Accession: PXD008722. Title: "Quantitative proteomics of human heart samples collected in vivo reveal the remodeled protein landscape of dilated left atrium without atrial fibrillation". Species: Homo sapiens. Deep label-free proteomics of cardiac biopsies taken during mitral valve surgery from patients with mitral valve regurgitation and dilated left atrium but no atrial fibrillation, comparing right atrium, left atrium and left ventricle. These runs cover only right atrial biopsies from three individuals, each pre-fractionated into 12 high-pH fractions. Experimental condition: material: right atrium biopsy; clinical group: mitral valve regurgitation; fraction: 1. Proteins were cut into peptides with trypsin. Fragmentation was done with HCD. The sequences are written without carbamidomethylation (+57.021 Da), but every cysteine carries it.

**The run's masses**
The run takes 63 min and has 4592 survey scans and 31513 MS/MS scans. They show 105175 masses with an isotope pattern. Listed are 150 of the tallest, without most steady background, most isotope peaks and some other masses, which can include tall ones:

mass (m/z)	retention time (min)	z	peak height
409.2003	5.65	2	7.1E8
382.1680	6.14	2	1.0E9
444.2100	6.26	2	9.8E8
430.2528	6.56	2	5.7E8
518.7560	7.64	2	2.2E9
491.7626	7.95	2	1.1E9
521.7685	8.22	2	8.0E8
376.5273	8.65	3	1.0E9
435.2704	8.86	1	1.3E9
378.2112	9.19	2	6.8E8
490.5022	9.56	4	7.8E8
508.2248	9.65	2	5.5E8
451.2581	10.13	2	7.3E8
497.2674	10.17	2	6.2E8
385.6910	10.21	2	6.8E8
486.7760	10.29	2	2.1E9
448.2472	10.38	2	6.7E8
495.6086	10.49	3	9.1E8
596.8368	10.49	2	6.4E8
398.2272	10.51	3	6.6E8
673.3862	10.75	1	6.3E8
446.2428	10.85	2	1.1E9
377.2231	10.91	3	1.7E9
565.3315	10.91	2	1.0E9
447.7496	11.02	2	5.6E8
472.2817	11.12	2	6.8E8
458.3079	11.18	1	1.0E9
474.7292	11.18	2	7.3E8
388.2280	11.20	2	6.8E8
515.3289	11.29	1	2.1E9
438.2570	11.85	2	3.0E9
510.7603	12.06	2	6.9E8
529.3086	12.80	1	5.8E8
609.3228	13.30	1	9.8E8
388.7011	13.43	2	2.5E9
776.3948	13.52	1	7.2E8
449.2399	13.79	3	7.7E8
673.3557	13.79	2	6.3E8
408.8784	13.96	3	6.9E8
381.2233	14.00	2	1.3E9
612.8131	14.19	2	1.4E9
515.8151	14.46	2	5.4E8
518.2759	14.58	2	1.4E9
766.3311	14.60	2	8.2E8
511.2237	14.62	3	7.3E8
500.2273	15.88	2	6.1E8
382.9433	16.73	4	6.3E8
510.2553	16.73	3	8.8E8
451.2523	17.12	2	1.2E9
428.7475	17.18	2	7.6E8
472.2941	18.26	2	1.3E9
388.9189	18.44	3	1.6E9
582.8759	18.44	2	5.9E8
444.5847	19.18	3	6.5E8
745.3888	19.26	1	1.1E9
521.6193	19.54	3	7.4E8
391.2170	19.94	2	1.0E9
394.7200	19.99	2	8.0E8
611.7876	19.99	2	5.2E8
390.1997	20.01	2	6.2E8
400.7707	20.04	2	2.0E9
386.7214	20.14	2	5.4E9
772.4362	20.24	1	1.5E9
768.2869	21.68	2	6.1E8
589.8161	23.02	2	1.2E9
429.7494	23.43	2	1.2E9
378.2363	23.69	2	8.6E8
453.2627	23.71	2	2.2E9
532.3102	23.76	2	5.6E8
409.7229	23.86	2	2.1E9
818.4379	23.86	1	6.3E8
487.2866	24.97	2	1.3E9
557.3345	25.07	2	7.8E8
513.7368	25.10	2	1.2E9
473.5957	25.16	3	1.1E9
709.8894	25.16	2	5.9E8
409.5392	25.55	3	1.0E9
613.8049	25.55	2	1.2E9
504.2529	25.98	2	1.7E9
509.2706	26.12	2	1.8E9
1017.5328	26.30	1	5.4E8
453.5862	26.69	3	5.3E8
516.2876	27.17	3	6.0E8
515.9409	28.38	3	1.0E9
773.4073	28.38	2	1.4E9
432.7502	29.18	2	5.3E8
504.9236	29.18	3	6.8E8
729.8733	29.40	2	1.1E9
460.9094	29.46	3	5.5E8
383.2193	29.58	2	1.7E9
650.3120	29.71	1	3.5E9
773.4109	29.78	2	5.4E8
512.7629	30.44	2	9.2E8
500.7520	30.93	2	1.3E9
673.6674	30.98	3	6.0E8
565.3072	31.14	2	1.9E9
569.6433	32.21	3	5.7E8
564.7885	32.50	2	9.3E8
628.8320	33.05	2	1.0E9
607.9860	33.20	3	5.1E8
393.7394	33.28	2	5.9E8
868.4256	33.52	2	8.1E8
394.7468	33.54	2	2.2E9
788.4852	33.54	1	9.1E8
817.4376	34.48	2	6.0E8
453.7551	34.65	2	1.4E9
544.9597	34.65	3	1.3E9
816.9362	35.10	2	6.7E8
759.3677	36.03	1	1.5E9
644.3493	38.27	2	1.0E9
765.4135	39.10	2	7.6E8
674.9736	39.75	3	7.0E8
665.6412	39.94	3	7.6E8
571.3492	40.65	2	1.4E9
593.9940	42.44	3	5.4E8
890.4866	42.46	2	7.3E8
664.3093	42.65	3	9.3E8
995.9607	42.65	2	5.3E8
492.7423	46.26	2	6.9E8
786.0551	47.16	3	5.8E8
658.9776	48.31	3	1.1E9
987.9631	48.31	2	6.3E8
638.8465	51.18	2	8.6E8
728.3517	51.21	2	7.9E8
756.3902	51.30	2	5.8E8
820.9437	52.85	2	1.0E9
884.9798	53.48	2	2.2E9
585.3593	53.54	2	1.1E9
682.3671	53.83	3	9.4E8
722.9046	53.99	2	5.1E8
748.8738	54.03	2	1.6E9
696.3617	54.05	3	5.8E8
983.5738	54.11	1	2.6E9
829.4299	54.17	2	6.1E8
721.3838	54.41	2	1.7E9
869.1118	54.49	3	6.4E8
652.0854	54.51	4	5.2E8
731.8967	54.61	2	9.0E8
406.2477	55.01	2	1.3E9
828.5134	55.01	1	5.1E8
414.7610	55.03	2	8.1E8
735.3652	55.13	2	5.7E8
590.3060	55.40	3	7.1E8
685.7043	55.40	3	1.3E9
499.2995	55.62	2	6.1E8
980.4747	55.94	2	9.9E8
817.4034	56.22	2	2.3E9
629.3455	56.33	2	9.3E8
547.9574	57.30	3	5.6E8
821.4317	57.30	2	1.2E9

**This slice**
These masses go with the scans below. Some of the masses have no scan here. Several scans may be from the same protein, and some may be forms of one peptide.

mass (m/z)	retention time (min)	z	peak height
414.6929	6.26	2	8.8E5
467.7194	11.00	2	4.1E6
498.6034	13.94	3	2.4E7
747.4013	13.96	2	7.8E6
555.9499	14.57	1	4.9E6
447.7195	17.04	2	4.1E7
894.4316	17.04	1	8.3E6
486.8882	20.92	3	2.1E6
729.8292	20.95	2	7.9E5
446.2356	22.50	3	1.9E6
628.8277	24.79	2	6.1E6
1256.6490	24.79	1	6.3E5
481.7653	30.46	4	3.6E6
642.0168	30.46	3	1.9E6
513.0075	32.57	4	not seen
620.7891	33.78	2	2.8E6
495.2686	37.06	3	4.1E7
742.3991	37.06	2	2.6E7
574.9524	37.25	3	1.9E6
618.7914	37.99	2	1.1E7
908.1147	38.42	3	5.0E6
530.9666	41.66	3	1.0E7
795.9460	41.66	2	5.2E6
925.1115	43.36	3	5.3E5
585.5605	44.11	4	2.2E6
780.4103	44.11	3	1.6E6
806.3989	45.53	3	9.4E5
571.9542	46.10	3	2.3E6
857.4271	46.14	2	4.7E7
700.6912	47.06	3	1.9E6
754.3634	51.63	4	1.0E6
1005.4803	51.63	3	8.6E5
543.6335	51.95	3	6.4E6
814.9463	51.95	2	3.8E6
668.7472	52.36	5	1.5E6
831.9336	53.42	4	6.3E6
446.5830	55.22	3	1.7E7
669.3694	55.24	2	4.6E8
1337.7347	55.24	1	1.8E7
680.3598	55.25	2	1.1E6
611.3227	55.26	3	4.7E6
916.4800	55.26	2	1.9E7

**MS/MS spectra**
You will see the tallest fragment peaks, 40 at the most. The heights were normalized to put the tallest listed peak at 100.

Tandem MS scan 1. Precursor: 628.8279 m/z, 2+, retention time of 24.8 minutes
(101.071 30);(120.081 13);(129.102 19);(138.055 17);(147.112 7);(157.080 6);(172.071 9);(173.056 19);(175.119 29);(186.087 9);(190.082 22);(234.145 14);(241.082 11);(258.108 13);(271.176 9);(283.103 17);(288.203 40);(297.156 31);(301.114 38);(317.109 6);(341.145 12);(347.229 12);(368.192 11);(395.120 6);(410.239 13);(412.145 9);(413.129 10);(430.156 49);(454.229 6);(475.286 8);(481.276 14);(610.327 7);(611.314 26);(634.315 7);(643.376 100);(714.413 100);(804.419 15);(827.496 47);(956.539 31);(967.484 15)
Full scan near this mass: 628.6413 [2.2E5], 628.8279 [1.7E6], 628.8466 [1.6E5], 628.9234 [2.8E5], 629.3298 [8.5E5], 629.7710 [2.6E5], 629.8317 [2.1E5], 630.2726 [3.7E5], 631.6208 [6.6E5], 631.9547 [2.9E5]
Explained peaks:
147.112	y1 +K
234.145	y2 +S
347.229	y3 +I
475.286	y4 +Q
643.376	y6 +PA
714.413	y7 +A
827.496	y8 +I
956.539	y9 +E
173.056	b2 +N[Deamidated]G
301.114	b3 +Q
430.156	b4 +E
129.102	y1-H2O
283.103	b3-H2O
412.145	b4-H2O
413.129	b4-NH3
186.087	int GQ
258.108	int QE
297.156	int PAQ
368.192	int APAQ
410.239	int PAQI
101.071	Imm-Q
Possible peptides:
  N[Deamidated]GQEIAPAQISK | very likely, 95%
Protein: Isoform 4 of Microtubule-associated protein 4 (MAP4, P27816-4)

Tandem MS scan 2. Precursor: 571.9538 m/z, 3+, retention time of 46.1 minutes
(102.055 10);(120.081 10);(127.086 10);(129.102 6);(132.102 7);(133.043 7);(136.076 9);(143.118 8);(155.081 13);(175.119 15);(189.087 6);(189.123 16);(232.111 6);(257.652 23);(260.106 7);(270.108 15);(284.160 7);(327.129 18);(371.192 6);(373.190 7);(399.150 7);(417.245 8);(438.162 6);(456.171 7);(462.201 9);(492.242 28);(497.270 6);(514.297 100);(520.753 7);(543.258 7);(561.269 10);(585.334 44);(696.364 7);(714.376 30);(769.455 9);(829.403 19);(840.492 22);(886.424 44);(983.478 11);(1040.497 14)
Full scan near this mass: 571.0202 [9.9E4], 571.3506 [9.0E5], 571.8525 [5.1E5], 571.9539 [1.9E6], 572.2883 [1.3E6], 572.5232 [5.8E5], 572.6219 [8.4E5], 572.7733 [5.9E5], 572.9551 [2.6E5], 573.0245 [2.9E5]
Explained peaks:
175.119	y1 +R
417.245	y3 +LE
514.297	y4 +P
257.652	y4^2
585.334	y5 +A
714.376	y6 +E
829.403	y7 +D
886.424	y8 +G
983.478	y9 +P
492.242	y9^2
1040.497	y10 +G
520.753	y10^2
189.087	b2 +TS
462.201	b4 +LC
561.269	b5 +V
497.270	y4-NH3
696.364	y6-H2O
284.160	b3-H2O
543.258	b5-H2O
127.086	int GP-CO
155.081	int GP
232.111	int CV-CO
260.106	int CV
270.108	int PGD
327.129	int GPGD
373.190	int LCV
399.150	int PGDE
102.055	Imm-E
133.043	Imm-C(cam)
Possible peptides:
  TSLCVLGPGDEAPLER | near certain, 99%
Protein: Dysferlin (DYSF, O75923)

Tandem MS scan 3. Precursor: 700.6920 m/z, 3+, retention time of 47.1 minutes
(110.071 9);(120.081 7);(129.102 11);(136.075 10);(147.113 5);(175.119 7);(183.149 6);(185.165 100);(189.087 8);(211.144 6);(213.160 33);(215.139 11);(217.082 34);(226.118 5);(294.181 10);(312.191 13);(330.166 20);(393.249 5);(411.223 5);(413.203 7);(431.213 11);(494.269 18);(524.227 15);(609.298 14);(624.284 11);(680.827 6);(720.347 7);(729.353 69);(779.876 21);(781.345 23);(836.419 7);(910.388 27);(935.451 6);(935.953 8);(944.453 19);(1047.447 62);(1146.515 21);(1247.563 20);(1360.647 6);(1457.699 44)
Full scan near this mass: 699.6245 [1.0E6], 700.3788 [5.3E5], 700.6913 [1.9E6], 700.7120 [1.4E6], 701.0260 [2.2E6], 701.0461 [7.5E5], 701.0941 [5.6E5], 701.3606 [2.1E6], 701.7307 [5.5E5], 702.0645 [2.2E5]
Explained peaks:
175.119	y1 +R
494.269	y4 +ATF
609.298	y5 +D
781.345	y7 +GD
910.388	y8 +E
1047.447	y9 +H
524.227	y9^2
1146.515	y10 +V
1247.563	y11 +T
624.284	y11^2
1360.647	y12 +L
680.827	y12^2
1457.699	y13 +P
729.353	y13^2
779.876	y14^2 +T
836.419	y15^2 +L
944.453	y17^2 +SE
213.160	b2 +LV
720.347	y13-H2O^2
935.451	y17-H2O^2
411.223	b4-H2O
185.165	a2
183.149	int PL-CO
189.087	int SE-CO
211.144	int PL
215.139	int LT
217.082	int SE
294.181	int LTP-H2O
312.191	int LTP
330.166	int SEL
431.213	int SELT
110.071	Imm-H
120.081	Imm-F
935.953	y17-H2O^2 iso1
Possible peptides:
  LVSELTPLTVHEGDDATFR | near certain, 99%
Protein: Obscurin-like protein 1 (OBSL1, O75147)

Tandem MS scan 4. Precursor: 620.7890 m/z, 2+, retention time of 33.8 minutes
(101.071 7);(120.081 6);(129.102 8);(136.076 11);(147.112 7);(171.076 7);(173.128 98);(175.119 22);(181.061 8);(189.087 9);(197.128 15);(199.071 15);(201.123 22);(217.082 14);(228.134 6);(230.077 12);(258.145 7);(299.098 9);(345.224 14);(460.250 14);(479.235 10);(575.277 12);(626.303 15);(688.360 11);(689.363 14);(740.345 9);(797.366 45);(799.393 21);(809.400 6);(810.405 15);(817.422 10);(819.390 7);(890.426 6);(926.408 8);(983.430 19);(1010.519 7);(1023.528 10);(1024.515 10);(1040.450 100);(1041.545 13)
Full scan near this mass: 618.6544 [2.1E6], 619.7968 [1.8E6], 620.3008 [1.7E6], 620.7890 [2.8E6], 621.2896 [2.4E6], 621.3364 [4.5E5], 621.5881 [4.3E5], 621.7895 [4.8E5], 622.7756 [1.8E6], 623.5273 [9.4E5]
Explained peaks:
175.119	y1 +R
479.235	y3 +NW[Trp->Kynurenin]
626.303	y4 +F
740.345	y5 +N
797.366	y6 +G
926.408	y7 +E
983.430	y8 +G
1040.450	y9 +G
201.123	b2 +SL
258.145	b3 +G
173.128	a2
228.134	int LGG
120.081	Imm-F
Possible peptides:
  SLGGEGNFNW[Trp->Kynurenin]R | very likely, 90%
Protein: Dysferlin (DYSF, O75923)

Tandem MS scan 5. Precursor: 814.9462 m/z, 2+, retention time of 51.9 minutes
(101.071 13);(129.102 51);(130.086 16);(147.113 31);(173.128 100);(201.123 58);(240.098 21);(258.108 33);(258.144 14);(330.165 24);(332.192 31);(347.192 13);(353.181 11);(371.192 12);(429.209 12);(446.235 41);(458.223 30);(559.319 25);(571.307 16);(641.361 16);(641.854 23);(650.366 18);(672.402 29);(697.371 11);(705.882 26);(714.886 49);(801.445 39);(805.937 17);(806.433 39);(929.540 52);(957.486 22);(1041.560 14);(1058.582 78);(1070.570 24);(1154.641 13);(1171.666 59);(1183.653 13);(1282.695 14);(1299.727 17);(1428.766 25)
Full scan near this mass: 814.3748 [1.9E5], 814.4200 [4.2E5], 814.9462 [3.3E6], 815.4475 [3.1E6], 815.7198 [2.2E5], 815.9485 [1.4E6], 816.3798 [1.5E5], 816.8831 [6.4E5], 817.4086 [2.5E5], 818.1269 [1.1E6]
Explained peaks:
147.113	y1 +K
332.192	y3 +GQ
446.235	y4 +N
559.319	y5 +L
672.402	y6 +L
801.445	y7 +E
929.540	y8 +K
1058.582	y9 +E
1171.666	y10 +L
1299.727	y11 +Q
650.366	y11^2
1428.766	y12 +E
714.886	y12^2
201.123	b2 +SI
330.165	b3 +E
458.223	b4 +Q
571.307	b5 +L
957.486	b8 +EKE
1070.570	b9 +L
1183.653	b10 +L
129.102	y1-H2O
130.086	y1-NH3
258.144	y2-NH3
429.209	y4-NH3
1041.560	y9-NH3
1154.641	y10-NH3
1282.695	y11-NH3
641.361	y11-H2O^2
641.854	y11-NH3^2
705.882	y12-H2O^2
173.128	a2
805.937	prec-H2O^2
806.433	prec-NH3^2
240.098	int EQ-H2O
258.108	int EQ
353.181	int IEQ-H2O
371.192	int IEQ
101.071	Imm-Q
Possible peptides:
  SIEQLEKELLNGQK | near certain, 99%
Protein: Glycerol-3-phosphate dehydrogenase [NAD(+)], cytoplasmic (GPD1, P21695)

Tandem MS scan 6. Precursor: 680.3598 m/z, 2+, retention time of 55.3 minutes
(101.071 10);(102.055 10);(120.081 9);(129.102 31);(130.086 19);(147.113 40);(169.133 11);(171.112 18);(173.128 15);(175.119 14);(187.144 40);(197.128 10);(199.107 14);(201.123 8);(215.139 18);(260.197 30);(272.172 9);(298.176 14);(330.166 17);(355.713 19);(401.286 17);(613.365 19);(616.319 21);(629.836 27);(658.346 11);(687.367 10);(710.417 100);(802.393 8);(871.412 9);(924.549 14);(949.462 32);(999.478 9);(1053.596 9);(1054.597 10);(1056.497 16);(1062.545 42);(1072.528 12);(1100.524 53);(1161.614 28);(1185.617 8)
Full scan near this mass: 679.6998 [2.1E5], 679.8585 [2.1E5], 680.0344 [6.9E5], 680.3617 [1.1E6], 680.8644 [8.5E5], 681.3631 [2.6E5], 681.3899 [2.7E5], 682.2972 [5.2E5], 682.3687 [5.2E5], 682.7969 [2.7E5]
Explained peaks:
147.113	y1 +K
260.197	y2 +I
802.393	y6
949.462	y7 +F
1062.545	y8 +L
1161.614	y9 +V
629.836	y10^2 +P
199.107	b2 +TP
298.176	b3 +V
1100.524	b9
129.102	y1-H2O
130.086	y1-NH3
171.112	a2
1072.528	a9
169.133	int PV-CO
197.128	int PV
102.055	Imm-E
120.081	Imm-F
Possible peptides:
  TPVLFDIYEIK with a sodium ion in place of a proton (+21.982 Da); the site is not settled | very likely, 90%
Protein: Annexin A11 (ANXA11, P50995)

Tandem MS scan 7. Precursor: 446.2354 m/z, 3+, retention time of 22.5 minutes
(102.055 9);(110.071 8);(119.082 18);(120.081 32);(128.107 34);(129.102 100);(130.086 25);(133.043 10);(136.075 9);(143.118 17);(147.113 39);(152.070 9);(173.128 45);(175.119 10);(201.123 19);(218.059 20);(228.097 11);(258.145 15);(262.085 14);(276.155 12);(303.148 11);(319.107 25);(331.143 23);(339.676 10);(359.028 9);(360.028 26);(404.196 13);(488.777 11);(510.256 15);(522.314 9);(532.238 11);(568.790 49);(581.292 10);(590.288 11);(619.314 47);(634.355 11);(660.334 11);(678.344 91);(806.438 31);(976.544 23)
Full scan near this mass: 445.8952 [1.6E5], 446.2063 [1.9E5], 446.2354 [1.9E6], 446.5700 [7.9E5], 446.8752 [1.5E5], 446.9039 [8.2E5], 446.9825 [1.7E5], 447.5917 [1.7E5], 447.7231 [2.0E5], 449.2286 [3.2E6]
Explained peaks:
147.113	y1 +K
276.155	y2 +E
510.256	y4 +SF
581.292	y5 +A
678.344	y6 +P
339.676	y6^2
806.438	y7 +K
976.544	y9 +GI
488.777	y9^2
568.790	y10^2 +C
619.314	y11^2 +T
201.123	b2 +VT
129.102	y1-H2O
130.086	y1-NH3
258.145	y2-H2O
660.334	y6-H2O
173.128	a2
218.059	int CG
262.085	int TC
319.107	int TCG
331.143	int CGI
532.238	int PASFE
102.055	Imm-E
120.081	Imm-F
133.043	Imm-C(cam)
Possible peptides:
  VTCGIKPASFEK | near certain, 99%
Protein: Serine/threonine-protein kinase WNK2 (WNK2, Q9Y3S1)

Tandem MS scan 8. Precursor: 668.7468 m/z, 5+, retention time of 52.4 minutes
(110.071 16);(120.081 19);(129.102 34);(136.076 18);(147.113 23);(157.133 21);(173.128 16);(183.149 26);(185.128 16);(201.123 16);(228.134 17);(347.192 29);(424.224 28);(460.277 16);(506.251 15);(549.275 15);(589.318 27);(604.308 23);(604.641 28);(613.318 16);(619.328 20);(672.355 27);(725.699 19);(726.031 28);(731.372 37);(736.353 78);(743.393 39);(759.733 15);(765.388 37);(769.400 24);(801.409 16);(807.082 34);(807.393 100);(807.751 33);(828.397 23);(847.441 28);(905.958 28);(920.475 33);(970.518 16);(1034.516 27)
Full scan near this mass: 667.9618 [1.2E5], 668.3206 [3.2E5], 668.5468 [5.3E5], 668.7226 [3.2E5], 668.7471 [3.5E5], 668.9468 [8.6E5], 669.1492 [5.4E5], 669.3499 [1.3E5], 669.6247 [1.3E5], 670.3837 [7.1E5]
Explained peaks:
147.113	y1 +K
347.192	y3 +AE
460.277	y4 +I
589.318	y5 +E
736.353	y6 +M[Oxidation]
807.393	y7 +A
920.475	y8 +L
1034.516	y9 +N
506.251	b4
619.328	b5 +L
847.441	b7 +ID
424.224	b7^2
549.275	b9^2 +YS
613.318	b10^2 +K
905.958	b15^2
604.308	b15^3
731.372	b19^3
807.082	b21^3 +IN
129.102	y1-H2O
672.355	y6-CH4SO
743.393	y7-CH4SO
970.518	y9-CH4SO
157.133	int LA-CO
185.128	int LA
228.134	int LN
110.071	Imm-H
136.076	Imm-Y
604.641	b15^3 iso1
Possible peptides:
  HRPDLIDYSKLNKDDPIGNINLAM[Oxidation]EIAEK at M+1 | very likely, 95%
Protein: Alpha-actinin-2 (ACTN2, P35609)

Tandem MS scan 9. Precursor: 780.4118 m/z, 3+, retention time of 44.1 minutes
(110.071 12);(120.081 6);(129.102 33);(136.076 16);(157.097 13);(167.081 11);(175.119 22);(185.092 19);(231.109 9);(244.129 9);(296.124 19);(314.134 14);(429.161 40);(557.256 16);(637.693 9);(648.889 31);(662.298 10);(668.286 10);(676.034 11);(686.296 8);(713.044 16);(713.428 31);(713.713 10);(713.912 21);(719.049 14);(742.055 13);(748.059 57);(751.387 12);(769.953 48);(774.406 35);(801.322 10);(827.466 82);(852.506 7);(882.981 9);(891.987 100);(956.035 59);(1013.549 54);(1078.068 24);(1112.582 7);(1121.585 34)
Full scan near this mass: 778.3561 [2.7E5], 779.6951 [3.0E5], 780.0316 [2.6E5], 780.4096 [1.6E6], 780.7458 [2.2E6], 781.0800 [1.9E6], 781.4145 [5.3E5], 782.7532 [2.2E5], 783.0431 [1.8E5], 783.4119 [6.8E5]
Explained peaks:
175.119	y1 +R
713.428	y7
648.889	y12^2
769.953	y14^2 +IE
827.466	y15^2 +D
891.987	y16^2 +E
956.035	y17^2 +K
1013.549	y18^2 +D
676.034	y18^3
1078.068	y19^2 +E
719.049	y19^3
1121.585	y20^2 +S
748.059	y20^3
185.092	b2 +PS
314.134	b3 +E
429.161	b4 +D
557.256	b5 +K
686.296	b6 +E
801.322	b7 +D
852.506	y8-NH3
882.981	y16-H2O^2
1112.582	y20-H2O^2
167.081	b2-H2O
296.124	b3-H2O
668.286	b6-H2O
157.097	a2
774.406	prec-H2O^3
244.129	int DK
Possible peptides:
  PSEDKEDIESNLLRPTGVALR | near certain, 99%
Protein: Dysferlin (DYSF, O75923)

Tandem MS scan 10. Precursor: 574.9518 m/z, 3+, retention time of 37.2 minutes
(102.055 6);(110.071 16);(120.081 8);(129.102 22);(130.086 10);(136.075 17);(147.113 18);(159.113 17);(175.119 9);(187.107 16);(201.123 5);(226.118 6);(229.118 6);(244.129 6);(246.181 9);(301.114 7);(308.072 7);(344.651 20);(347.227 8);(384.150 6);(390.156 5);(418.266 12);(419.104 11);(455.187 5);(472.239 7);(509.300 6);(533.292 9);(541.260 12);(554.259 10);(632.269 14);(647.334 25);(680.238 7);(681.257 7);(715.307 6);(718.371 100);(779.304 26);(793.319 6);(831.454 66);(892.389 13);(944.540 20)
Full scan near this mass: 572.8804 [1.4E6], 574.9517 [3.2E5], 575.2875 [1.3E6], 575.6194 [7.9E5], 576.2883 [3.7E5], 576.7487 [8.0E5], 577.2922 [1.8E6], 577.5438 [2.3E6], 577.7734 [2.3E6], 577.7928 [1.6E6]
Explained peaks:
147.113	y1 +K
246.181	y2 +V
347.227	y3 +T
418.266	y4 +A
533.292	y5 +D
647.334	y6 +N
718.371	y7 +A
831.454	y8 +I
944.540	y9 +I
187.107	b2 +VS
244.129	b3 +G
472.239	b5 +VE
632.269	b6 +C
779.304	b7 +M[Oxidation]
892.389	b8 +I
129.102	y1-H2O
130.086	y1-NH3
201.123	y4-NH3^2
226.118	b3-H2O
715.307	b7-CH4SO
159.113	a2
229.118	int VE
301.114	int AND
308.072	int CM[Oxidation]
102.055	Imm-E
Possible peptides:
  VSGVECM[Oxidation]IIANDATVK | near certain, 99%
Protein: Methylcrotonoyl-CoA carboxylase beta chain, mitochondrial (MCCC2, Q9HCC0)

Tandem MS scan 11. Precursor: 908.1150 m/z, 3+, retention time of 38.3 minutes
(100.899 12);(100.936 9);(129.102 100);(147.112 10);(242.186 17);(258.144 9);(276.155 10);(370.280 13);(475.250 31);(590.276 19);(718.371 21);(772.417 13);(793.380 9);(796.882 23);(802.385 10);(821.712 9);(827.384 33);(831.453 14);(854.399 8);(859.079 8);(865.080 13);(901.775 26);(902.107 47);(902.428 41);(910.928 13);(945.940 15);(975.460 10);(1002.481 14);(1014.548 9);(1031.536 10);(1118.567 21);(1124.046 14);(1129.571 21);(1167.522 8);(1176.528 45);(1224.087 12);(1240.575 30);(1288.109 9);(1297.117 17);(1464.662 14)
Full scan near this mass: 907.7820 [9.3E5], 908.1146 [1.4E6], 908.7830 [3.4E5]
Explained peaks:
147.112	y1 +K
276.155	y2 +E
1129.571	y9
1297.117	y21^2
865.080	y21^3
258.144	b2 +KE
796.882	b13^2
1288.109	b21^2
129.102	y1-H2O
1224.087	y20-NH3^2
901.775	prec-H2O^3
902.107	prec-NH3^3
Possible peptides:
  KEMAIMIEEQKCTIQQNLEQEK at M+1 | toss-up, 60%
  anything else | toss-up, 40%
Protein: Centrosomal protein of 152 kDa (CEP152, O94986), if the peptide is right

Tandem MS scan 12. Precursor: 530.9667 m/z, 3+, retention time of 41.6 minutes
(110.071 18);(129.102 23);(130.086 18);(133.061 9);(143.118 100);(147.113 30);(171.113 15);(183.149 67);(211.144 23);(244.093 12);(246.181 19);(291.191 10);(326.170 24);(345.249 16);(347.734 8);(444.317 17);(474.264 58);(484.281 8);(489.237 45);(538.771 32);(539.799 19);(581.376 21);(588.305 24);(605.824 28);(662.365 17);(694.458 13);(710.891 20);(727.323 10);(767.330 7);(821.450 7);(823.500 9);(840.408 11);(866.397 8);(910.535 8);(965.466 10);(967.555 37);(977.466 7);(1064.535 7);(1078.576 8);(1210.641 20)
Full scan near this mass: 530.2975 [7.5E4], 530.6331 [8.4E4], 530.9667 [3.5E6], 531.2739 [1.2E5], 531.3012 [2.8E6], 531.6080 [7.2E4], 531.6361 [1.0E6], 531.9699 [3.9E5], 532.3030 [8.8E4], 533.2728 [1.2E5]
Explained peaks:
147.113	y1 +K
246.181	y2 +V
345.249	y3 +V
444.317	y4 +V
581.376	y5 +H
291.191	y5^2
694.458	y6 +L
347.734	y6^2
823.500	y7 +E
910.535	y8 +S
967.555	y9 +G
484.281	y9^2
1210.641	y11 +DQ
605.824	y11^2
662.365	y12^2 +L
710.891	y13^2 +P
474.264	y13^3
171.113	b2 +GI
129.102	y1-H2O
130.086	y1-NH3
539.799	y10-NH3^2
143.118	a2
183.149	int IP-CO
211.144	int IP
244.093	int DQ
326.170	int PLD
110.071	Imm-H
Possible peptides:
  GIPLDQGSELHVVVK | near certain, 99%
Protein: Dysferlin (DYSF, O75923)

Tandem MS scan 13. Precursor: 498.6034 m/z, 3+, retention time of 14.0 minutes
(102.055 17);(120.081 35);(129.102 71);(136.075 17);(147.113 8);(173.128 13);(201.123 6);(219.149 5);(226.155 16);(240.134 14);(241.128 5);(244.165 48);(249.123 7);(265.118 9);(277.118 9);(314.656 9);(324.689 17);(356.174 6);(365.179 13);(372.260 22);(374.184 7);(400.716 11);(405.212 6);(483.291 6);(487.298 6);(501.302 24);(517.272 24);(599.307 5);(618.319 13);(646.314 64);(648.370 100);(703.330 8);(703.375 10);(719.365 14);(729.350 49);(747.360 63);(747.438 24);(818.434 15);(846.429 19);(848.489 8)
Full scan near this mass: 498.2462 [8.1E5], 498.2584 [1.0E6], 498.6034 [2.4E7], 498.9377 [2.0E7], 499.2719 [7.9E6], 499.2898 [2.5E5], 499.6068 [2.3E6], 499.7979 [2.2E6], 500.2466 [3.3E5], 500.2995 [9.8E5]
Explained peaks:
147.113	y1 +K
244.165	y2 +P
372.260	y3 +K
501.302	y4 +E
648.370	y5 +F
324.689	y5^2
747.438	y6 +V
848.489	y7 +T
517.272	b5
646.314	b6 +E
747.360	b7 +T
374.184	b7^2
846.429	b8 +V
129.102	y1-H2O
226.155	y2-H2O
483.291	y4-H2O
241.128	b2-NH3
314.656	b6-H2O^2
729.350	b7-H2O
365.179	b7-H2O^2
618.319	a6
719.365	a7
818.434	a8
173.128	int TV-CO
201.123	int TV
249.123	int FE-CO
277.118	int FE
405.212	int FEK
102.055	Imm-E
120.081	Imm-F
Possible peptides:
  TRTGTETVFEKPK | near certain, 99%
Protein: Musculoskeletal embryonic nuclear protein 1 (MUSTN1, Q8IVN3)

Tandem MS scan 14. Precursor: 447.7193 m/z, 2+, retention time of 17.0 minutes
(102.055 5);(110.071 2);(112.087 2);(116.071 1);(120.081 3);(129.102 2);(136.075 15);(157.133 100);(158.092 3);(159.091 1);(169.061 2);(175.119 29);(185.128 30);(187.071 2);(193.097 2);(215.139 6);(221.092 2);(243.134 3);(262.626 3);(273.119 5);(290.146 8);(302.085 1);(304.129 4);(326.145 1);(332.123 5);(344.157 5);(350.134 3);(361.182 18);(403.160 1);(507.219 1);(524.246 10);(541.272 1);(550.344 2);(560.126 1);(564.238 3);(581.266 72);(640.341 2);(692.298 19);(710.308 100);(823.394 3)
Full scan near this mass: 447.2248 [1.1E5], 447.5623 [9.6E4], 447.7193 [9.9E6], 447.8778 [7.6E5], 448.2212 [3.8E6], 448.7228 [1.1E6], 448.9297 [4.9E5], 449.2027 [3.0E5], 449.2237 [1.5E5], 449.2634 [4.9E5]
Explained peaks:
175.119	y1 +R
290.146	y2 +D
361.182	y3 +A
524.246	y4 +Y
262.626	y4^2
581.266	y5 +G
710.308	y6 +E
823.394	y7 +L
185.128	b2 +AL
158.092	y1-NH3
273.119	y2-NH3
344.157	y3-NH3
507.219	y4-NH3
564.238	y5-NH3
692.298	y6-H2O
157.133	a2
169.061	int EG-H2O
187.071	int EG
193.097	int GY-CO
215.139	int LE-CO
221.092	int GY
243.134	int LE
332.123	int EGY-H2O
350.134	int EGY
102.055	Imm-E
112.087	Imm-R-NH3
136.075	Imm-Y
Possible peptides:
  ALEGYADR | near certain, 99%
Protein: Isoform 4 of Microtubule-associated protein 4 (MAP4, P27816-4)

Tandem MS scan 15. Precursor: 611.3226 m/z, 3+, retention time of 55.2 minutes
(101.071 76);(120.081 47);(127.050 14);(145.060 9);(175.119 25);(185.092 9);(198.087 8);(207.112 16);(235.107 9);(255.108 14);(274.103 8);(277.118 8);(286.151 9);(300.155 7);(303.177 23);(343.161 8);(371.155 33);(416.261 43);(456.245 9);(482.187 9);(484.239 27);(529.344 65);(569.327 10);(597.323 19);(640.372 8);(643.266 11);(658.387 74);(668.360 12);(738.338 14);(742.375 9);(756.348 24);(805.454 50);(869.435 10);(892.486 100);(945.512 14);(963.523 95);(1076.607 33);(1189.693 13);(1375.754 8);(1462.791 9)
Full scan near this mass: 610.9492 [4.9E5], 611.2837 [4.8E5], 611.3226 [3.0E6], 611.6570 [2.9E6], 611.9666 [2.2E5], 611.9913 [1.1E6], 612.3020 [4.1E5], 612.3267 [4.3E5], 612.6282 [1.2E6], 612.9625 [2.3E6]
Explained peaks:
175.119	y1 +R
303.177	y2 +Q
416.261	y3 +I
529.344	y4 +L
658.387	y5 +E
805.454	y6 +F
892.486	y7 +S
963.523	y8 +A
1076.607	y9 +L
1189.693	y10 +L
1375.754	y12 +GE
1462.791	y13 +S
145.060	b2 +GS
643.266	b7
756.348	b8 +L
869.435	b9 +L
286.151	y2-NH3
640.372	y5-H2O
945.512	y8-H2O
127.050	b2-H2O
255.108	b3-H2O
738.338	b8-H2O
185.092	int PS
207.112	int SF-CO
235.107	int SF
274.103	int SGE
277.118	int FE
300.155	int GEL
371.155	int PSGE
484.239	int PSGEL
597.323	int PSGELL
101.071	Imm-Q
120.081	Imm-F
Possible peptides:
  GSQPSGELLASFELIQR | near certain, 99%
Protein: Dysferlin (DYSF, O75923)

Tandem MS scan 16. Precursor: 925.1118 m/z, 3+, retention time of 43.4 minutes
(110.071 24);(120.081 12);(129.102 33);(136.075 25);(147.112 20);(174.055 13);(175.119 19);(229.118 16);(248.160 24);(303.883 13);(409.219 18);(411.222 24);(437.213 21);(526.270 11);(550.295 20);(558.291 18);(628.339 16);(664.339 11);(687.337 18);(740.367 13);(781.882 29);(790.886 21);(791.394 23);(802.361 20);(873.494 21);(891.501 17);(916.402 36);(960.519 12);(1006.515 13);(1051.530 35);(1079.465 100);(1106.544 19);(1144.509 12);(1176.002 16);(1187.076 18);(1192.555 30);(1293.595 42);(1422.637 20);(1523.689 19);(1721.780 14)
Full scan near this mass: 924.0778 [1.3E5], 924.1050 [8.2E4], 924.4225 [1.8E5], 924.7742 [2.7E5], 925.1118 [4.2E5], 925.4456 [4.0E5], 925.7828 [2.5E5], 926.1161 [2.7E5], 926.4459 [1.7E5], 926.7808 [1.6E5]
Explained peaks:
147.112	y1 +K
248.160	y2 +T
411.222	y3 +Y
558.291	y4 +F
687.337	y5 +E
802.361	y6 +D
916.402	y7 +N
1079.465	y8 +Y
1192.555	y9 +I
1293.595	y10 +T
1422.637	y11 +E
1523.689	y12 +T
1721.780	y14 +PT
229.118	b2 +ID
437.213	b4 +AH
550.295	b5 +L
664.339	b6 +N
891.501	b8 +KV
1051.530	b9 +C
526.270	b9^2
740.367	b13^2
790.886	b14^2 +T
129.102	y1-H2O
873.494	b8-H2O
781.882	b14-H2O^2
409.219	a4
110.071	Imm-H
120.081	Imm-F
136.075	Imm-Y
791.394	b14^2 iso1
Possible peptides:
  IDAHLNKVCPTTETIYNDEFYTK at M+1 | near certain, 99%
Protein: Ubiquitin-like modifier-activating enzyme 6 (UBA6, A0AVT1)

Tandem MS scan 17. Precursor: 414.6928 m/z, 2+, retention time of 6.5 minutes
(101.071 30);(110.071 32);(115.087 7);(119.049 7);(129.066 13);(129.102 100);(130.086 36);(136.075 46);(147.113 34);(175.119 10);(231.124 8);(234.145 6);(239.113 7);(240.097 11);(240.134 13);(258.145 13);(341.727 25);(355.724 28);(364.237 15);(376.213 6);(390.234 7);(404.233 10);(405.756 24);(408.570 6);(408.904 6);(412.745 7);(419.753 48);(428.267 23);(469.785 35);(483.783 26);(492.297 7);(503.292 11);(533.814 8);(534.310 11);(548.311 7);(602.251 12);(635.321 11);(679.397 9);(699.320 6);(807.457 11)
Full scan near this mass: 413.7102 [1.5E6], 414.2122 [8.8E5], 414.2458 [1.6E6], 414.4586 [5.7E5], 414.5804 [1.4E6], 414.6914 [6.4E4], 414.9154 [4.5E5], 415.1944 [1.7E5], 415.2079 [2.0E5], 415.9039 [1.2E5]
Explained peaks: none
Possible peptides: no confident match

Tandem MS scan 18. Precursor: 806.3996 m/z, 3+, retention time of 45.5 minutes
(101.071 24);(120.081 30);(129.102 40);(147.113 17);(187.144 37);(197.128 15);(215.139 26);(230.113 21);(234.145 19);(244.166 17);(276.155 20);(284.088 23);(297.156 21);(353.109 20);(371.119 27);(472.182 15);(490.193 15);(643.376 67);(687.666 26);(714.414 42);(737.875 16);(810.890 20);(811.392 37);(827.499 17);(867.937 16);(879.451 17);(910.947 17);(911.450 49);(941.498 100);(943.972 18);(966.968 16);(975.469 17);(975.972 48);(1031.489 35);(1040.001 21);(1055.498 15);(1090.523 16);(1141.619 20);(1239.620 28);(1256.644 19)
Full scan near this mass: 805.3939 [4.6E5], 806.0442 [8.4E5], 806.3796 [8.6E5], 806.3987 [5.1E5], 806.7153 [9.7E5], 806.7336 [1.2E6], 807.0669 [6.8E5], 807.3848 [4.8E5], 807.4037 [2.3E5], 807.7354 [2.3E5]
Relative to scan 1, the neutral mass is about 1160.54 Da heavier. Shared peaks include that scan's y1, y2, y6, y7 and y8.
Explained peaks:
147.113	y1 +K
234.145	y2 +S
643.376	y6
714.414	y7 +A
827.499	y8 +I
1141.619	y11 +GQE
1256.644	y12 +N[Deamidated]
941.498	y18^2
129.102	y1-H2O
1239.620	y12-NH3
284.088	b3-H2O
371.119	b4-H2O
297.156	int PAQ
101.071	Imm-Q
120.081	Imm-F
Possible peptides:
  EGDSFPDTLAKN[Deamidated]GQEIAPAQISK | very likely, 90%
Protein: Isoform 4 of Microtubule-associated protein 4 (MAP4, P27816-4)

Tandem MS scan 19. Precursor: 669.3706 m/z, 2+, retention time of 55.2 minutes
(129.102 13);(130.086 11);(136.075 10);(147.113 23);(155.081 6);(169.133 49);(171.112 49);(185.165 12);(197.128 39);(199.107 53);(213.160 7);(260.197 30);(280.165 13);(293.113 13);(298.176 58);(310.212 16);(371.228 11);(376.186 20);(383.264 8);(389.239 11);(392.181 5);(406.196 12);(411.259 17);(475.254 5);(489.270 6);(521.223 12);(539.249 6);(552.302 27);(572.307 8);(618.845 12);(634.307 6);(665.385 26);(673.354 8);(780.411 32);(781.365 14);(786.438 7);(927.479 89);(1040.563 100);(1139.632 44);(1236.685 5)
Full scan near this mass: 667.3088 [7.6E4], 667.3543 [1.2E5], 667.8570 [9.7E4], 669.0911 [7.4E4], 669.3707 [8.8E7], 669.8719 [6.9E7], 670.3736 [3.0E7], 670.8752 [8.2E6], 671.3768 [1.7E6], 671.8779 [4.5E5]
Relative to scan 6, this peptide measures about 21.98 Da lighter. Shared peaks include that scan's b2, b3, y1 and y2. Moved by the same mass, divided by the ion's charge: scan 6's y6 to 780.411, y7 to 927.479, y8 to 1040.563, y9 to 1139.632, y10^2 to 618.845.
Explained peaks:
147.113	y1 +K
260.197	y2 +I
389.239	y3 +E
552.302	y4 +Y
665.385	y5 +I
780.411	y6 +D
927.479	y7 +F
1040.563	y8 +L
1139.632	y9 +V
1236.685	y10 +P
618.845	y10^2
199.107	b2 +TP
298.176	b3 +V
411.259	b4 +L
673.354	b6 +FD
786.438	b7 +I
129.102	y1-H2O
130.086	y1-NH3
371.228	y3-H2O
280.165	b3-H2O
171.112	a2
383.264	a4
169.133	int PV-CO
185.165	int VL-CO
197.128	int PV
213.160	int VL
293.113	int YE
310.212	int PVL
376.186	int LFD
392.181	int DIY
406.196	int IYE
475.254	int VLFD
489.270	int LFDI
521.223	int DIYE
539.249	int FDIY
572.307	int PVLFD
136.075	Imm-Y
Possible peptides:
  TPVLFDIYEIK | near certain, 99%
Protein: Annexin A11 (ANXA11, P50995)

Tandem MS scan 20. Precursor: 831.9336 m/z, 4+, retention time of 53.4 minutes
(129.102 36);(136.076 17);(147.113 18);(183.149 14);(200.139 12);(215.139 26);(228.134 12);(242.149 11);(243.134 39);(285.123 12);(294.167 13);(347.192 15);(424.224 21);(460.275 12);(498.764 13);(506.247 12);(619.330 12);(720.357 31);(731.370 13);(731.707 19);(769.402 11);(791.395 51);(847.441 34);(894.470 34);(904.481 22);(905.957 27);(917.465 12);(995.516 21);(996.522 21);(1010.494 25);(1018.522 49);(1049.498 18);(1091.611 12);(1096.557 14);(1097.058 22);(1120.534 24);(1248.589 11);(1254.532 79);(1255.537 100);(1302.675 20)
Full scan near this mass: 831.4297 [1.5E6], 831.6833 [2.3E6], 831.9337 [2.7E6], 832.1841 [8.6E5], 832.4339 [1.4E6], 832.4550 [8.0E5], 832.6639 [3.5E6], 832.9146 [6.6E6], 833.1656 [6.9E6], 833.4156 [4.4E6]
Explained peaks:
147.113	y1 +K
347.192	y3 +AE
460.275	y4 +I
720.357	y6 +ME
791.395	y7 +A
904.481	y8 +L
1018.522	y9 +N
1302.675	y12 +GNI
294.167	b2 +HR
506.247	b4 +PD
619.330	b5 +L
847.441	b7 +ID
424.224	b7^2
905.957	b15^2
1096.557	b19^2
731.370	b19^3
129.102	y1-H2O
200.139	int LN-CO
215.139	int EI-CO
228.134	int LN
243.134	int EI
136.076	Imm-Y
731.707	b19^3 iso1
1097.058	b19^2 iso1
Possible peptides:
  HRPDLIDYSKLNKDDPIGNINLAMEIAEK at M+2 | near certain, 99%
Protein: Alpha-actinin-2 (ACTN2, P35609)

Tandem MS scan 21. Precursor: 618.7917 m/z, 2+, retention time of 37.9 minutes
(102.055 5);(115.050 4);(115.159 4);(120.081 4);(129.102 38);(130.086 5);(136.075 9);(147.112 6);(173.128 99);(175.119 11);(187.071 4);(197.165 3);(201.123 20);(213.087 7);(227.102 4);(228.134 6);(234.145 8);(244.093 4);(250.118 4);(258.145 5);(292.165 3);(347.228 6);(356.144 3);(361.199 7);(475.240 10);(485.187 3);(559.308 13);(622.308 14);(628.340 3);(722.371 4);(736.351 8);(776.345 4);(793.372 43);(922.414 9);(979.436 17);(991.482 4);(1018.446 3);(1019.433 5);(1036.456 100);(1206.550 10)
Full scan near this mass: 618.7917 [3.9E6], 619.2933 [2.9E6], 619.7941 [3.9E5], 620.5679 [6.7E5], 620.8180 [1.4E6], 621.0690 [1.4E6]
Compared with scan 4, the neutral mass is about 3.99 Da lighter. Shared peaks include that scan's b2, b3 and y1. Moved by the same mass: scan 4's y3 to 475.240, y4 to 622.308, y5 to 736.351, y6 to 793.372, y7 to 922.414.
Explained peaks:
175.119	y1 +R
361.199	y2 +W
475.240	y3 +N
622.308	y4 +F
736.351	y5 +N
793.372	y6 +G
922.414	y7 +E
979.436	y8 +G
1036.456	y9 +G
201.123	b2 +SL
258.145	b3 +G
776.345	y6-NH3
1018.446	y9-H2O
1019.433	y9-NH3
173.128	a2
115.050	int GG
187.071	int GE
228.134	int LGG
244.093	int GGE
102.055	Imm-E
120.081	Imm-F
Possible peptides:
  SLGGEGNFNWR | near certain, 99%
Protein: Dysferlin (DYSF, O75923)

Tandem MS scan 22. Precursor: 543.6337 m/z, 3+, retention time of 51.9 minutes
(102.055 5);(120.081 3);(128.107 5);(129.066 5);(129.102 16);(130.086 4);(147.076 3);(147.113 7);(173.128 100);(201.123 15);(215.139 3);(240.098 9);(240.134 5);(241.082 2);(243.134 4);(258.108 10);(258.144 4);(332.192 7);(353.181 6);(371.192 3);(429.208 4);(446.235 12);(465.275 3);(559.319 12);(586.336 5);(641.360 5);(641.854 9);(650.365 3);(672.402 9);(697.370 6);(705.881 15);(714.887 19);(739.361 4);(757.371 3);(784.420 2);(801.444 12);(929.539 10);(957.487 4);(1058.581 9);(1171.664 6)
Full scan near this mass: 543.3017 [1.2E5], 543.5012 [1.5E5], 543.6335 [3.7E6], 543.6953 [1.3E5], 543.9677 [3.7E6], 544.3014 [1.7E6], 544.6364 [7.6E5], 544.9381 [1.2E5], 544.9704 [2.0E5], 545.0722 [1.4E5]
The same neutral mass as scan 5, in a different charge state and at about the same time. The peaks in common include that scan's y5, y6, y7, y8, y9, y10, y11^2 and y12^2.
Explained peaks:
147.113	y1 +K
332.192	y3 +GQ
446.235	y4 +N
559.319	y5 +L
672.402	y6 +L
801.444	y7 +E
929.539	y8 +K
465.275	y8^2
1058.581	y9 +E
1171.664	y10 +L
586.336	y10^2
650.365	y11^2 +Q
714.887	y12^2 +E
201.123	b2 +SI
957.487	b8
129.102	y1-H2O
130.086	y1-NH3
258.144	y2-NH3
429.208	y4-NH3
784.420	y7-NH3
641.360	y11-H2O^2
641.854	y11-NH3^2
705.881	y12-H2O^2
173.128	a2
215.139	int IE-CO
240.098	int EQ-H2O
243.134	int IE
258.108	int EQ
353.181	int IEQ-H2O
371.192	int IEQ
102.055	Imm-E
Possible peptides:
  SIEQLEKELLNGQK | near certain, 99%
Protein: Glycerol-3-phosphate dehydrogenase [NAD(+)], cytoplasmic (GPD1, P21695)

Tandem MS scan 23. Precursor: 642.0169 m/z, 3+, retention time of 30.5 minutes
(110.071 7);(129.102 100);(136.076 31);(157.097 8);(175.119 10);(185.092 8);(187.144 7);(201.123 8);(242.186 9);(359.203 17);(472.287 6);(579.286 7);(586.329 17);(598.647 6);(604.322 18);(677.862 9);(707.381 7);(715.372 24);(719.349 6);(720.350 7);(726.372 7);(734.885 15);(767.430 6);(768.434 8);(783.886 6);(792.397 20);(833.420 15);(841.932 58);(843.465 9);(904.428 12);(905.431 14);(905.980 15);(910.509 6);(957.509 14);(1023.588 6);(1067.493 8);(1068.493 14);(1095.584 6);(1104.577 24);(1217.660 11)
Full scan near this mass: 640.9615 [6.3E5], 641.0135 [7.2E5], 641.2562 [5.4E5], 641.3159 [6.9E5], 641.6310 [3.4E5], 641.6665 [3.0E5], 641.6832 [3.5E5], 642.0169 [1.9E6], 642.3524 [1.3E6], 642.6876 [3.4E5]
Explained peaks:
175.119	y1 +R
359.203	y3 +PS
472.287	y4 +L
586.329	y5 +N
715.372	y6 +E
843.465	y7 +K
957.509	y8 +N
1104.577	y9 +F
1217.660	y10 +L
677.862	y11^2 +H
734.885	y12^2 +N
792.397	y13^2 +D
841.932	y14^2 +V
905.980	y15^2 +K
604.322	y15^3
242.186	b2 +IK
707.381	b6
726.372	y12-NH3^2
783.886	y13-NH3^2
833.420	y14-NH3^2
157.097	int PS-CO
185.092	int PS
110.071	Imm-H
Possible peptides:
  IKVDNHLFNKENLPSR | near certain, 99%
Protein: Phosphatidylinositol 5-phosphate 4-kinase type-2 beta (PIP4K2B, P78356)

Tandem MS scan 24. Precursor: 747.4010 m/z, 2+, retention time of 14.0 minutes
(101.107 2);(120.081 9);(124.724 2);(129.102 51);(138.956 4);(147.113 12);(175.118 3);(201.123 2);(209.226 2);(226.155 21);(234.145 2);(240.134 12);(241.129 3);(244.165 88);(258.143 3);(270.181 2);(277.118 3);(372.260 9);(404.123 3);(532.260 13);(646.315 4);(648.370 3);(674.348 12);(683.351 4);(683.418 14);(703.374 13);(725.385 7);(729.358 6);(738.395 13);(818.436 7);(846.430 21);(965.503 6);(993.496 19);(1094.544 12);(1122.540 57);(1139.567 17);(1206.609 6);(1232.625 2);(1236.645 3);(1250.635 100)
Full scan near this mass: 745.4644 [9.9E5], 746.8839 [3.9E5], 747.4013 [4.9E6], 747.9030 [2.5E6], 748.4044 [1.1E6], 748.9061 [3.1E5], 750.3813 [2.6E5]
Same neutral mass as scan 13, at another charge and at about the same time. Shared peaks include that scan's b6, b8, y1, y2, y3 and y5.
Explained peaks:
147.113	y1 +K
244.165	y2 +P
372.260	y3 +K
648.370	y5 +FE
1236.645	y11
646.315	b6
846.430	b8 +TV
993.496	b9 +F
1122.540	b10 +E
1250.635	b11 +K
674.348	b12^2 +P
129.102	y1-H2O
226.155	y2-H2O
241.129	b2-NH3
729.358	b7-H2O
1232.625	b11-H2O
818.436	a8
965.503	a9
1094.544	a10
738.395	prec-H2O^2
201.123	int TV
240.134	int EK-H2O
258.143	int EK
277.118	int FE
101.107	Imm-K
120.081	Imm-F
Possible peptides:
  TRTGTETVFEKPK | near certain, 99%
Protein: Musculoskeletal embryonic nuclear protein 1 (MUSTN1, Q8IVN3)

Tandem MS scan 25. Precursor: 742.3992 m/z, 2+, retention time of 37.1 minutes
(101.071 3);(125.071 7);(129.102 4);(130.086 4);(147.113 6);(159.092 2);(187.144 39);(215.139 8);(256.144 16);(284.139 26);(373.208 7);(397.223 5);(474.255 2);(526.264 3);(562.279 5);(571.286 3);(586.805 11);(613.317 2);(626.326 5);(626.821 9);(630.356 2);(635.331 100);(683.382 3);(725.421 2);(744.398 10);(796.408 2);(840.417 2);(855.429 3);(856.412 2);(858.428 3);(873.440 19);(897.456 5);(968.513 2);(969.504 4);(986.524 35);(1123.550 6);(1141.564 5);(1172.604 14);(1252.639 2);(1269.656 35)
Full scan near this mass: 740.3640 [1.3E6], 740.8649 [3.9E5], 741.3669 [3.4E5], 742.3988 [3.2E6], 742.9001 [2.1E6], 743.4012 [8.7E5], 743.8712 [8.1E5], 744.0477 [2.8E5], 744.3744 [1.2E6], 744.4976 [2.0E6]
Explained peaks:
147.113	y1 +K
373.208	y3 +PE
474.255	y4 +T
630.356	y5 +R
744.398	y6 +N
873.440	y7 +E
986.524	y8 +L
1172.604	y9 +W
586.805	y9^2
1269.656	y10 +P
635.331	y10^2
215.139	b2 +TI
129.102	y1-H2O
130.086	y1-NH3
855.429	y7-H2O
856.412	y7-NH3
968.513	y8-H2O
969.504	y8-NH3
1252.639	y10-NH3
626.326	y10-H2O^2
626.821	y10-NH3^2
187.144	a2
256.144	int PW-CO
284.139	int PW
397.223	int IPW
526.264	int PWLE
796.408	int PWLENR
159.092	Imm-W
Possible peptides:
  TIPWLENRTPEK | near certain, 99%
Protein: Alpha-actinin-2 (ACTN2, P35609)

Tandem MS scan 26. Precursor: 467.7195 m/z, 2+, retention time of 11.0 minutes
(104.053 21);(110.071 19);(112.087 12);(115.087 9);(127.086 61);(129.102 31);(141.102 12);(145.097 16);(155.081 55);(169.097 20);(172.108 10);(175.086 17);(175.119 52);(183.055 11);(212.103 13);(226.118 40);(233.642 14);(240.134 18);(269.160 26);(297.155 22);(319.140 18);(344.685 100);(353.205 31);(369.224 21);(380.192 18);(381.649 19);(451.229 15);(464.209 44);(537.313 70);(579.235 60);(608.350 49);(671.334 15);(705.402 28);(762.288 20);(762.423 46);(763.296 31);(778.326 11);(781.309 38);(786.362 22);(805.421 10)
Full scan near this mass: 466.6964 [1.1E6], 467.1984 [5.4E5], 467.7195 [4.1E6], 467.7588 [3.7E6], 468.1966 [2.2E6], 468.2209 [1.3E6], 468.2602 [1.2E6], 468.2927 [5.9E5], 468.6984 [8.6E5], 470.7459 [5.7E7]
Explained peaks: none
Possible peptides: no confident match

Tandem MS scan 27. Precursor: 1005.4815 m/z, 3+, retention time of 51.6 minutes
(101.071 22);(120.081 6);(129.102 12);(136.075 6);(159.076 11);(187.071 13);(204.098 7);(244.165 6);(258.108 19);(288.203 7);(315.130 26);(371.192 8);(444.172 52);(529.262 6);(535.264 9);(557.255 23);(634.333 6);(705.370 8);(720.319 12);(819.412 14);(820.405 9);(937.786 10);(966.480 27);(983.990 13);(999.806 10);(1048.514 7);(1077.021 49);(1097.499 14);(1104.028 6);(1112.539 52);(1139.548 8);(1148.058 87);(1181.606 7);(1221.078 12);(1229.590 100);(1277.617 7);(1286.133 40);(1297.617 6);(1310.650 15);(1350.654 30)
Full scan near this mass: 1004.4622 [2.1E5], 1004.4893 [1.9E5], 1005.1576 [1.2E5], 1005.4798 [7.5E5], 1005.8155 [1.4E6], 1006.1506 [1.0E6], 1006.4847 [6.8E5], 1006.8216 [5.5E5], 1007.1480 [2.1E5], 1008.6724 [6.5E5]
Explained peaks:
535.264	y4
634.333	y5 +V
705.370	y6 +A
819.412	y7 +N
966.480	y8 +F
1181.606	y10 +SK
1310.650	y11 +E
983.990	y17^2
1048.514	y18^2 +E
1077.021	y19^2 +G
1112.539	y20^2 +A
1148.058	y21^2 +A
1229.590	y22^2 +Y
1286.133	y23^2 +L
1350.654	y24^2 +E
187.071	b2 +DA
315.130	b3 +Q
444.172	b4 +E
557.255	b5 +L
720.319	b6 +Y
1104.028	y20-NH3^2
1139.548	y21-NH3^2
1221.078	y22-NH3^2
1277.617	y23-NH3^2
159.076	a2
529.262	a5
999.806	prec-NH3^3
258.108	int QE
371.192	int QEL
101.071	Imm-Q
120.081	Imm-F
136.075	Imm-Y
Possible peptides:
  DAQELYAAGENRLGTDESKFNAVLCSR | near certain, 99%
Protein: Annexin A11 (ANXA11, P50995)

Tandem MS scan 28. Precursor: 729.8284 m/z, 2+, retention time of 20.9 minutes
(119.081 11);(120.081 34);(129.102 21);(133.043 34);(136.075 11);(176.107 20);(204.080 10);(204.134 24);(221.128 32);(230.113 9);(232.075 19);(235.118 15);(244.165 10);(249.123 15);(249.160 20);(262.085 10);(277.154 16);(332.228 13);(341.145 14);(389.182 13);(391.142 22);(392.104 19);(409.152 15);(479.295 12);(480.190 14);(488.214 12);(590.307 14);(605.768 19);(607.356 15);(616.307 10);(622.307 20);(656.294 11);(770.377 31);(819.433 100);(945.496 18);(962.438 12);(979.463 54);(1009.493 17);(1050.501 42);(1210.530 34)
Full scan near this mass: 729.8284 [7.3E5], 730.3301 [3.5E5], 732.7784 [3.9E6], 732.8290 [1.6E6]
Explained peaks:
204.134	y2 +GK
332.228	y3 +K
479.295	y4 +F
607.356	y5 +Q
819.433	y7 +PD
979.463	y8 +C
1050.501	y9 +A
1210.530	y10 +C
605.768	y10^2
656.294	y11^2 +T
249.123	b2 +FT
409.152	b3 +C
480.190	b4 +A
129.102	y1-H2O
962.438	y8-NH3
391.142	b3-H2O
221.128	a2
204.080	int CA-CO
232.075	int CA
262.085	int TC
341.145	int PDQ
392.104	int CAC
488.214	int PDQF
616.307	int PDQFK
120.081	Imm-F
133.043	Imm-C(cam)
Possible peptides:
  FTCACPDQFKGK | near certain, 99%
Protein: Factor VII-activating protease (HABP2, Q14520)

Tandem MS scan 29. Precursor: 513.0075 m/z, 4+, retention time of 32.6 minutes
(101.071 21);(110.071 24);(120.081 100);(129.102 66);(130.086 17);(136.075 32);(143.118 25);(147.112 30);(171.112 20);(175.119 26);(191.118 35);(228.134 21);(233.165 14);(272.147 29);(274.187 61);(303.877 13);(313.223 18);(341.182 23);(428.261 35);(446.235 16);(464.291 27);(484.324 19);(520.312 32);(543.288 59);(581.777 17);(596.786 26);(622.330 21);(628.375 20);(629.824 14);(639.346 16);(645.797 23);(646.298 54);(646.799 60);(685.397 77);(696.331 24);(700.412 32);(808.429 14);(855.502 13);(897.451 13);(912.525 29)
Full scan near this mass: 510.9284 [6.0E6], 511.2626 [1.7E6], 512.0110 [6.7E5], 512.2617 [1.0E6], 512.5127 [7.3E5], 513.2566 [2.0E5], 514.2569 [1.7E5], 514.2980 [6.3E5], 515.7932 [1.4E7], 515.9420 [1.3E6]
Explained peaks:
147.112	y1 +K
520.312	y4 +PYI
596.786	y10^2
129.102	y1-H2O
130.086	y1-NH3
645.797	y11-NH3^2
191.118	a2
341.182	int PKD
101.071	Imm-Q
120.081	Imm-F
136.075	Imm-Y
Possible peptides:
  AFGLQPKDPN[Deamidated]GKCDPYIK | toss-up, 55%
  anything else | toss-up, 45%
Protein: Dysferlin (DYSF, O75923), if the peptide is right

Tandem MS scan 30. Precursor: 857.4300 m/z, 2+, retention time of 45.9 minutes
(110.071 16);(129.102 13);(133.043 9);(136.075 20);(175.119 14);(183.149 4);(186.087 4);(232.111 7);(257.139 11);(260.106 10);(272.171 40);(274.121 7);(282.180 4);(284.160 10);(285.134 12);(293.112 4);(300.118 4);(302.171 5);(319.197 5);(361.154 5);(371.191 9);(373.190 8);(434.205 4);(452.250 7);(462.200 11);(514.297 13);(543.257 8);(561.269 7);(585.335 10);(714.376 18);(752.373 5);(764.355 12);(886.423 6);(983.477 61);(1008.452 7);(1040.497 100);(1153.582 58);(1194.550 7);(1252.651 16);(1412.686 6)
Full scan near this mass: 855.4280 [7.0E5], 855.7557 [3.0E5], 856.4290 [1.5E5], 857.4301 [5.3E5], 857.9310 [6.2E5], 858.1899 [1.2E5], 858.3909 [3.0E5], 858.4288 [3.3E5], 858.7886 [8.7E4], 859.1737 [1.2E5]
The same neutral mass as scan 2, in a different charge state and at about the same time. The peaks in common include scan 2's b5, y1, y4, y5, y6, y8, y9 and y10.
Explained peaks:
175.119	y1 +R
514.297	y4 +PLE
585.335	y5 +A
714.376	y6 +E
886.423	y8 +GD
983.477	y9 +P
1040.497	y10 +G
1153.582	y11 +L
1252.651	y12 +V
1412.686	y13 +C
302.171	b3 +TSL
462.200	b4 +C
561.269	b5 +V
284.160	b3-H2O
543.257	b5-H2O
434.205	a4
232.111	int CV-CO
260.106	int CV
274.121	int LC
282.180	int APL
361.154	int SLC
373.190	int LCV
133.043	Imm-C(cam)
Possible peptides:
  TSLCVLGPGDEAPLER | near certain, 99%
Protein: Dysferlin (DYSF, O75923)

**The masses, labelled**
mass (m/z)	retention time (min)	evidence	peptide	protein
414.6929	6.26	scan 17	unknown	-
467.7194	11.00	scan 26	unknown	-
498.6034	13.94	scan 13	TRTGTETVFEKPK	MUSTN1
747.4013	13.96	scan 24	TRTGTETVFEKPK	MUSTN1
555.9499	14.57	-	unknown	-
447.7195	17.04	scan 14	ALEGYADR	MAP4
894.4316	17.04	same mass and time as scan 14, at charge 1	ALEGYADR	MAP4
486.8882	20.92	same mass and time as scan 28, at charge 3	FTCACPDQFKGK	HABP2
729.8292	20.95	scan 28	FTCACPDQFKGK	HABP2
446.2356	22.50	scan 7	VTCGIKPASFEK	WNK2
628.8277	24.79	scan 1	N[Deamidated]GQEIAPAQISK	MAP4
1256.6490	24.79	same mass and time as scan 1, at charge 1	N[Deamidated]GQEIAPAQISK	MAP4
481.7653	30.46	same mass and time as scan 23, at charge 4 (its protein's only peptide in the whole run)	IKVDNHLFNKENLPSR	PIP4K2B (rests on one peptide)
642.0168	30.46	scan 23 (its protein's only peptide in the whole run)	IKVDNHLFNKENLPSR	PIP4K2B (rests on one peptide)
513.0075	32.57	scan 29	AFGLQPKDPN[Deamidated]GKCDPYIK (uncertain)	DYSF, if the peptide is right
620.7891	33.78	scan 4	SLGGEGNFNW[Trp->Kynurenin]R	DYSF
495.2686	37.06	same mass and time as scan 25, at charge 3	TIPWLENRTPEK	ACTN2
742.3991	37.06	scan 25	TIPWLENRTPEK	ACTN2
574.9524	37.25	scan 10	VSGVECM[Oxidation]IIANDATVK	MCCC2
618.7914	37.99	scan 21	SLGGEGNFNWR	DYSF
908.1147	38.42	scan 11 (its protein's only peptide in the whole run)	KEMAIMIEEQKCTIQQNLEQEK at M+1 (uncertain)	CEP152, if the peptide is right (rests on one peptide)
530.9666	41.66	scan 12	GIPLDQGSELHVVVK	DYSF
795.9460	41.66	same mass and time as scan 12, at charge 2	GIPLDQGSELHVVVK	DYSF
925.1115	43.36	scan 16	IDAHLNKVCPTTETIYNDEFYTK at M+1	UBA6
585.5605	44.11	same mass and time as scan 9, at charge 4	PSEDKEDIESNLLRPTGVALR	DYSF
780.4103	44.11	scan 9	PSEDKEDIESNLLRPTGVALR	DYSF
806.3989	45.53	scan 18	EGDSFPDTLAKN[Deamidated]GQEIAPAQISK	MAP4
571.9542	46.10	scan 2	TSLCVLGPGDEAPLER	DYSF
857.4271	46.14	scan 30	TSLCVLGPGDEAPLER	DYSF
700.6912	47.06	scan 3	LVSELTPLTVHEGDDATFR	OBSL1
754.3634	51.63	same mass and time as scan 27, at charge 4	DAQELYAAGENRLGTDESKFNAVLCSR	ANXA11
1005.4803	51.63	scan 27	DAQELYAAGENRLGTDESKFNAVLCSR	ANXA11
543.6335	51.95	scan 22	SIEQLEKELLNGQK	GPD1
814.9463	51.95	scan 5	SIEQLEKELLNGQK	GPD1
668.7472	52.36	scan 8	HRPDLIDYSKLNKDDPIGNINLAM[Oxidation]EIAEK at M+1	ACTN2
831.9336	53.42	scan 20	HRPDLIDYSKLNKDDPIGNINLAMEIAEK at M+2	ACTN2
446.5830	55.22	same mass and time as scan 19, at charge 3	TPVLFDIYEIK	ANXA11
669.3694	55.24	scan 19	TPVLFDIYEIK	ANXA11
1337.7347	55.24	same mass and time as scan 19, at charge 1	TPVLFDIYEIK	ANXA11
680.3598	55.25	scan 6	TPVLFDIYEIK + a sodium ion in place of a proton (+21.982 Da) (site open)	ANXA11
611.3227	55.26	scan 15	GSQPSGELLASFELIQR	DYSF
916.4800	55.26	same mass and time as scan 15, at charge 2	GSQPSGELLASFELIQR	DYSF

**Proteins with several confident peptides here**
- Scans 1, 14 and 18: 3 peptides of Isoform 4 of Microtubule-associated protein 4 (MAP4, P27816-4). These scans cover residues 60-82 and 199-206 of its 872 residues.
- Scans 2, 4, 9, 12, 15, 21 and 30: 5 peptides of Dysferlin (DYSF, O75923). These scans cover residues 56-70, 339-354, 357-377, 1263-1279 and 1860-1870 of its 2080 residues. Scan 29 may belong here too.
- Scans 6, 19 and 27: 2 peptides of Annexin A11 (ANXA11, P50995). These scans cover residues 272-282 and 360-386 of its 505 residues.
- Scans 8, 20 and 25: 2 peptides of Alpha-actinin-2 (ACTN2, P35609). These scans cover residues 193-221 and 300-311 of its 894 residues.